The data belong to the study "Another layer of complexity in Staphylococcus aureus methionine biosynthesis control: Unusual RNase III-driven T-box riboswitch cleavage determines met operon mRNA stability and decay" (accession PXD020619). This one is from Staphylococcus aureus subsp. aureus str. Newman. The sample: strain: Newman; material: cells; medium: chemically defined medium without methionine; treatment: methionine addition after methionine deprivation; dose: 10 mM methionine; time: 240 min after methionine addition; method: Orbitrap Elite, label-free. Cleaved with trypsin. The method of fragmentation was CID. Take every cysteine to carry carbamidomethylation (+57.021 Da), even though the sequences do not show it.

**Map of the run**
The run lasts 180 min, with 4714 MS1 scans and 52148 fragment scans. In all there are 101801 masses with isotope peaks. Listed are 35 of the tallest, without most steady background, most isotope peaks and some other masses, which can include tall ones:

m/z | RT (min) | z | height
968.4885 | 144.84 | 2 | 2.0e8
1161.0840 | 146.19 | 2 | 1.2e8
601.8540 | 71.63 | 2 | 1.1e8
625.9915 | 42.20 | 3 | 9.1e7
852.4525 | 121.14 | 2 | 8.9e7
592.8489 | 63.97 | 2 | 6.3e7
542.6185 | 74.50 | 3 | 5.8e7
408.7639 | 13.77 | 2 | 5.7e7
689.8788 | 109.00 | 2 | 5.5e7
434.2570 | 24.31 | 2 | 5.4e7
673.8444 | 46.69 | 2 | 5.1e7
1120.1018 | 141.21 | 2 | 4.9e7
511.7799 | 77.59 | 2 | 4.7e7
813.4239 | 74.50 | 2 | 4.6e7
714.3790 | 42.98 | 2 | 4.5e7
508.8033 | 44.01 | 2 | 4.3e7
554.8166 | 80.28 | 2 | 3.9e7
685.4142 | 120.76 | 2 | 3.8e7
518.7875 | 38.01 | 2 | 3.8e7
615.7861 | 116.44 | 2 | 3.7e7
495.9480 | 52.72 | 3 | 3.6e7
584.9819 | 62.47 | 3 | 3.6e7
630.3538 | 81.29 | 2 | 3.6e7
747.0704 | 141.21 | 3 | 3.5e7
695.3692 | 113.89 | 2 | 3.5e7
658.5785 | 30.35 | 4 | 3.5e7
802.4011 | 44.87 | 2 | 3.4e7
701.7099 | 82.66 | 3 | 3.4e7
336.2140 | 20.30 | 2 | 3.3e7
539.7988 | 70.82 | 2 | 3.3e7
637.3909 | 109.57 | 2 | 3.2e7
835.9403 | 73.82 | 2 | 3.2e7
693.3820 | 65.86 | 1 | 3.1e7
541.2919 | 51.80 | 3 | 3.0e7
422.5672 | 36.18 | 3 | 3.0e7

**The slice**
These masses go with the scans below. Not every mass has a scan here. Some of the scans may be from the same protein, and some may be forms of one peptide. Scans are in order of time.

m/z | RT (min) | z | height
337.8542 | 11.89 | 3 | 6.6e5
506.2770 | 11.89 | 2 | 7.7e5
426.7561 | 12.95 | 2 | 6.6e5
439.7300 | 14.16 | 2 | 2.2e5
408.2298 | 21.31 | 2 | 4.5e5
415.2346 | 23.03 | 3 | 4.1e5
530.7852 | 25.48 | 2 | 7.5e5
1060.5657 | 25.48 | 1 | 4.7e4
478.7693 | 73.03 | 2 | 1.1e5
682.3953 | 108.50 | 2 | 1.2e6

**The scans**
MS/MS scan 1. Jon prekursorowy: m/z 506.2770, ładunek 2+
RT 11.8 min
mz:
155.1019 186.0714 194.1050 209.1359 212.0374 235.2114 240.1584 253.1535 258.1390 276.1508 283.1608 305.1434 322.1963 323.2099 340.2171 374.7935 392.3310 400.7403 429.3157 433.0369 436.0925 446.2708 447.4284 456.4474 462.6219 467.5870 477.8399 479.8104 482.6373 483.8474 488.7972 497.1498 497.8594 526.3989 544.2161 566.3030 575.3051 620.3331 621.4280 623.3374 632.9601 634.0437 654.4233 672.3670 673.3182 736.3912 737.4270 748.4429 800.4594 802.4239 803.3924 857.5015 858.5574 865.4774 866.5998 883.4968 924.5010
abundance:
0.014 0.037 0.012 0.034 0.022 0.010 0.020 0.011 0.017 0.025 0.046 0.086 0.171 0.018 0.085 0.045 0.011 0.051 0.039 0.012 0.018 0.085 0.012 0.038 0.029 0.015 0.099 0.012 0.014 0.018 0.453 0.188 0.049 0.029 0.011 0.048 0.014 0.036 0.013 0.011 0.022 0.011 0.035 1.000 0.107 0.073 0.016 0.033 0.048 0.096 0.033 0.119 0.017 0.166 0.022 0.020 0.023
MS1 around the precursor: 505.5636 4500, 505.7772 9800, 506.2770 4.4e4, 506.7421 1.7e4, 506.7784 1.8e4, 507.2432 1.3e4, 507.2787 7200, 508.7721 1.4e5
Top hit: GPGKPEGLEK
Reliability: very high
Source protein: Putative aldehyde dehydrogenase (SAV2122, Q99SD6)
Annotation:
| m/z | ion |
|---|---|
| 276.15 | y(2) |
| 446.27 | y(4) |
| 575.31 | y(5) |
| 672.37 | y(6) |
| 800.46 | y(7) |
| 400.74 | y(7)++ |
| 857.50 | y(8) |
| 340.22 | b(4) |
| 566.30 | b(6) |
| 623.34 | b(7) |
| 736.39 | b(8) |
| 865.48 | b(9) |
| 258.14 | y(2)-H2O |
| 322.20 | b(4)-H2O |

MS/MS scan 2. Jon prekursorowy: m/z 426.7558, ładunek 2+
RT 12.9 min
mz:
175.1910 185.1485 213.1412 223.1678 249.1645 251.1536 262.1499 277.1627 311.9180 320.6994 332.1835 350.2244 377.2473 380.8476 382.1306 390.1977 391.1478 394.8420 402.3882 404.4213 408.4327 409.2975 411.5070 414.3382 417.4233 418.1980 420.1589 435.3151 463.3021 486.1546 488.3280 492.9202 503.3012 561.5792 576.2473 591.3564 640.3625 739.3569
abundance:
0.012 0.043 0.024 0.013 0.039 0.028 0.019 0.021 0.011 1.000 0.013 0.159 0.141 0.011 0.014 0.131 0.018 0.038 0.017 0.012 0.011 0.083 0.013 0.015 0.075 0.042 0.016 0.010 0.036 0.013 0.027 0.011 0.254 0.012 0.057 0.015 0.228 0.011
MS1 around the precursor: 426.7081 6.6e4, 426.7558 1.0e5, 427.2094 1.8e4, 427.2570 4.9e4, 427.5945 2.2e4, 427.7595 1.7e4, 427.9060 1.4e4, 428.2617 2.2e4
Top hit: VLHIQSR
Reliability: very high
Source protein: FMN-dependent NADH:quinone oxidoreductase (azoR, Q99X11)
Annotation:
| m/z | ion |
|---|---|
| 262.15 | y(2) |
| 390.20 | y(3) |
| 503.30 | y(4) |
| 640.36 | y(5) |
| 350.22 | b(3) |
| 463.30 | b(4) |
| 591.36 | b(5) |

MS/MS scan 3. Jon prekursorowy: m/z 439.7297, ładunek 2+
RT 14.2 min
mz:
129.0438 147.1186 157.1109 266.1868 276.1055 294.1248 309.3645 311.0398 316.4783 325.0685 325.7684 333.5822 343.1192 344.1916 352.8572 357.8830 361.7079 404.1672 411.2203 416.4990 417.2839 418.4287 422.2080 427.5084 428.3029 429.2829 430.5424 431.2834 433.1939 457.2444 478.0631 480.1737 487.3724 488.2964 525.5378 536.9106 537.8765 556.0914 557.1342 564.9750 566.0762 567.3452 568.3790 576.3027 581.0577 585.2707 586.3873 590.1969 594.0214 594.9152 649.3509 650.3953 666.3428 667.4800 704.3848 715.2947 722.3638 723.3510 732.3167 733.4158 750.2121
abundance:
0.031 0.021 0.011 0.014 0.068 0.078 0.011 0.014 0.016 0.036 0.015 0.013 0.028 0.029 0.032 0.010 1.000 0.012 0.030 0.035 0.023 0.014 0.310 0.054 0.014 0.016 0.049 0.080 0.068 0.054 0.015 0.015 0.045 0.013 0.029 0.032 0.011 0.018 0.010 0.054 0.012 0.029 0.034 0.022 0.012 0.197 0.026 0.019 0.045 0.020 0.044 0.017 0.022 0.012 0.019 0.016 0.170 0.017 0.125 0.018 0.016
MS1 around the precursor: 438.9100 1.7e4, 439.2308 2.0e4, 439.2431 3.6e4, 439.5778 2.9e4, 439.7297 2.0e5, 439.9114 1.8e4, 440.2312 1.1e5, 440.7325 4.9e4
Top hit: GVHQYFK
Reliability: very high
Source protein: Uncharacterized protein (NWMN_0725, A0A0H3K7K3)
Annotation:
| m/z | ion |
|---|---|
| 147.12 | y(1) |
| 457.24 | y(3) |
| 722.36 | y(5) |
| 411.22 | y(6)++ |
| 422.21 | b(4) |
| 585.27 | b(5) |
| 715.29 | b(6)-NH3 |

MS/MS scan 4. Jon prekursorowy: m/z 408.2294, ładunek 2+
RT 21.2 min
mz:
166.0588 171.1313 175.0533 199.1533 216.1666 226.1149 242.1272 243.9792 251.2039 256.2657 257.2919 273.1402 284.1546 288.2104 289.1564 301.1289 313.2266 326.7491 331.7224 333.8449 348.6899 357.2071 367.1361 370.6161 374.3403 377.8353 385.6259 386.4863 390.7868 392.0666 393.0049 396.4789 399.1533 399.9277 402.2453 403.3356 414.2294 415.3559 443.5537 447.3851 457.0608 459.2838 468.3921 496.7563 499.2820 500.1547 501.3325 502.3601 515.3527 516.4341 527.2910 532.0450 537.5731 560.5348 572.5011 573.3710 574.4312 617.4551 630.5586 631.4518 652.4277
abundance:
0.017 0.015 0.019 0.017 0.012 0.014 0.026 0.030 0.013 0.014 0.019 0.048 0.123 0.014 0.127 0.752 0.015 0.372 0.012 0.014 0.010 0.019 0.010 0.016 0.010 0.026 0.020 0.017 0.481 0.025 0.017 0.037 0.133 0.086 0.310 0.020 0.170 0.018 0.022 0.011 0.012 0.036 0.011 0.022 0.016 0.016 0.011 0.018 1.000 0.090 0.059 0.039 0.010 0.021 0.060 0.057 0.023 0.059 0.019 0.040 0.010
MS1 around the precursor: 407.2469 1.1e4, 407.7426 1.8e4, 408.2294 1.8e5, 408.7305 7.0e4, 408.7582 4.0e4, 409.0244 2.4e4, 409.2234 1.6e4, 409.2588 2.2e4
Top hit: YHLLGGR
Reliability: high
Source protein: Uncharacterized protein (NWMN_0984, A0A0H3KFR4)
Annotation:
| m/z | ion |
|---|---|
| 289.16 | y(3) |
| 402.25 | y(4) |
| 301.13 | b(2) |
| 414.23 | b(3) |
| 527.29 | b(4) |
| 273.14 | a(2) |

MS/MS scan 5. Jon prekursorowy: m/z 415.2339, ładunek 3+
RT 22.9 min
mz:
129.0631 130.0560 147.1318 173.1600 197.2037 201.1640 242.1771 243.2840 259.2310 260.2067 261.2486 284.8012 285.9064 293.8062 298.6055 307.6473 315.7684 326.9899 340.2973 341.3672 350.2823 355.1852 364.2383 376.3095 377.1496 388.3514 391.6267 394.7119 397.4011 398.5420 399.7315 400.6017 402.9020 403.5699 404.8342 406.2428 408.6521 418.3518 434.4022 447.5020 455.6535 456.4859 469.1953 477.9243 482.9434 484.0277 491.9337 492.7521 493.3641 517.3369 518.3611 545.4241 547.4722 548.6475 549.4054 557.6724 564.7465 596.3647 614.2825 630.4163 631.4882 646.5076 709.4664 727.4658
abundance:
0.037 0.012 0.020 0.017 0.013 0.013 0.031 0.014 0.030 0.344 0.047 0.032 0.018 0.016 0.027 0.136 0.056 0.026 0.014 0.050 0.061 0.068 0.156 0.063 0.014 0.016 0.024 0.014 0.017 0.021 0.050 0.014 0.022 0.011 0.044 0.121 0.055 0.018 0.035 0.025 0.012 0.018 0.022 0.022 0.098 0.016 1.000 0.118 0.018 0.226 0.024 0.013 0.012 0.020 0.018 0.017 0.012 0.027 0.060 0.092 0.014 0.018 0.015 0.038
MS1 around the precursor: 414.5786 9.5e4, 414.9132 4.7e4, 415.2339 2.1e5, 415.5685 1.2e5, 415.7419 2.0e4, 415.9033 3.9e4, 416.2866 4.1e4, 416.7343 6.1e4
Top hit: GENALELASVLK
Reliability: moderate
Source protein: Uncharacterized protein (C1PH88), if the peptide is right
Annotation:
| m/z | ion |
|---|---|
| 260.21 | y(2) |
| 517.34 | y(5) |
| 630.42 | y(6) |
| 614.28 | b(6) |

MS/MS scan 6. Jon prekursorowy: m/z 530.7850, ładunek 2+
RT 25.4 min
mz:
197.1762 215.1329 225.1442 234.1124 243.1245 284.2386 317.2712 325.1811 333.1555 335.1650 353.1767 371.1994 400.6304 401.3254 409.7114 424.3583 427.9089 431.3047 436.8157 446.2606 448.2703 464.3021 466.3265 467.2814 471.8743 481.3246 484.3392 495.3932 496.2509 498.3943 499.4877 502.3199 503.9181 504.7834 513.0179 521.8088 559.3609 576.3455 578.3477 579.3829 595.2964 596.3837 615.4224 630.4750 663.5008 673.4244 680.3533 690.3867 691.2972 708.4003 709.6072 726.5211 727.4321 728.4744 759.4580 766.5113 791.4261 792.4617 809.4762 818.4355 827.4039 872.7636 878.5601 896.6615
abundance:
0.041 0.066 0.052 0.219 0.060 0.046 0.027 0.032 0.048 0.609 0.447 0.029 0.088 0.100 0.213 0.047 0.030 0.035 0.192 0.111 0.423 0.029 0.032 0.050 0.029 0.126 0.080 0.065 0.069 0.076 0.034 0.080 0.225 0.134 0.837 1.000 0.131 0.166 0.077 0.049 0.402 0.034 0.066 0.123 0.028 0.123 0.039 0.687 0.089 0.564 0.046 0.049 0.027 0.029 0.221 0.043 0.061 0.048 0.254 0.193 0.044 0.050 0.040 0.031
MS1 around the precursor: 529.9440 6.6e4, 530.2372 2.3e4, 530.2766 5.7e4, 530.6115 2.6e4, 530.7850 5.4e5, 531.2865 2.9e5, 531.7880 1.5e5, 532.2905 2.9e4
Top hit: ELQNQLTSK
Reliability: very high
Source protein: Uncharacterized protein SAV0385 (SAV0385, P60854)
Annotation:
| m/z | ion |
|---|---|
| 448.27 | y(4) |
| 576.35 | y(5) |
| 690.39 | y(6) |
| 818.44 | y(7) |
| 409.71 | y(7)++ |
| 243.12 | b(2) |
| 371.20 | b(3) |
| 827.40 | b(7) |
| 353.18 | b(3)-H2O |
| 595.30 | b(5)-H2O |
| 215.13 | a(2) |

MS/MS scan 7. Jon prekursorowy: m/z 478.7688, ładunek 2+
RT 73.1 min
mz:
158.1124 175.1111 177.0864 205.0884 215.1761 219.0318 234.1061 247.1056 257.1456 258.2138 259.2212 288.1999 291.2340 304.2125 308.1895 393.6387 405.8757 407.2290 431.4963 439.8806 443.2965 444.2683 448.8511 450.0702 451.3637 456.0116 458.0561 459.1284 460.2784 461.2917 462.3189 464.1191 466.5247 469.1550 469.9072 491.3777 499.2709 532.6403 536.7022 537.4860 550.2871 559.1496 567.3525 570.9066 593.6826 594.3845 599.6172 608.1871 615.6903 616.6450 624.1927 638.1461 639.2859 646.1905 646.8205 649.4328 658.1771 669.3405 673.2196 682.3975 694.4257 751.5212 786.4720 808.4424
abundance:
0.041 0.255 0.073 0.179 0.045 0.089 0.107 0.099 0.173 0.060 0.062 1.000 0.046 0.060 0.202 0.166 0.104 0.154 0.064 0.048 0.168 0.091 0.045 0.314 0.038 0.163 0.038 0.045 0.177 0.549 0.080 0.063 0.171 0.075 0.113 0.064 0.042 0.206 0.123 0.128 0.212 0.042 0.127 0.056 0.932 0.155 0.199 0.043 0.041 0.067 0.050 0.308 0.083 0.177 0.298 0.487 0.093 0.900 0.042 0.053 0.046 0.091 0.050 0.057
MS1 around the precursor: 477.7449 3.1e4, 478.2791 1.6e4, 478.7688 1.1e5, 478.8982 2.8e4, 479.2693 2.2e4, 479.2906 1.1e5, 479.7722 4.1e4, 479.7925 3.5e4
Top hit: no peptide assigned

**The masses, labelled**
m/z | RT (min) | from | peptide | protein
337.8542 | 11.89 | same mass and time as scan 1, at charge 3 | GPGKPEGLEK | SAV2122
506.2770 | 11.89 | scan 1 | GPGKPEGLEK | SAV2122
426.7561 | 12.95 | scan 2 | VLHIQSR | azoR
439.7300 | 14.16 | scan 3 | GVHQYFK | Uncharacterized protein (A0A0H3K7K3)
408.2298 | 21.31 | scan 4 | YHLLGGR | Uncharacterized protein (A0A0H3KFR4)
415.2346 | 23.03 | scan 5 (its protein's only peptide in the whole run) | GENALELASVLK (uncertain) | Uncharacterized protein (C1PH88), if the peptide is right (rests on one peptide)
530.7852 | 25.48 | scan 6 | ELQNQLTSK | SAV0385
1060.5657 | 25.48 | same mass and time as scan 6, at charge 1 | ELQNQLTSK | SAV0385
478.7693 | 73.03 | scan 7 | unlabelled | -
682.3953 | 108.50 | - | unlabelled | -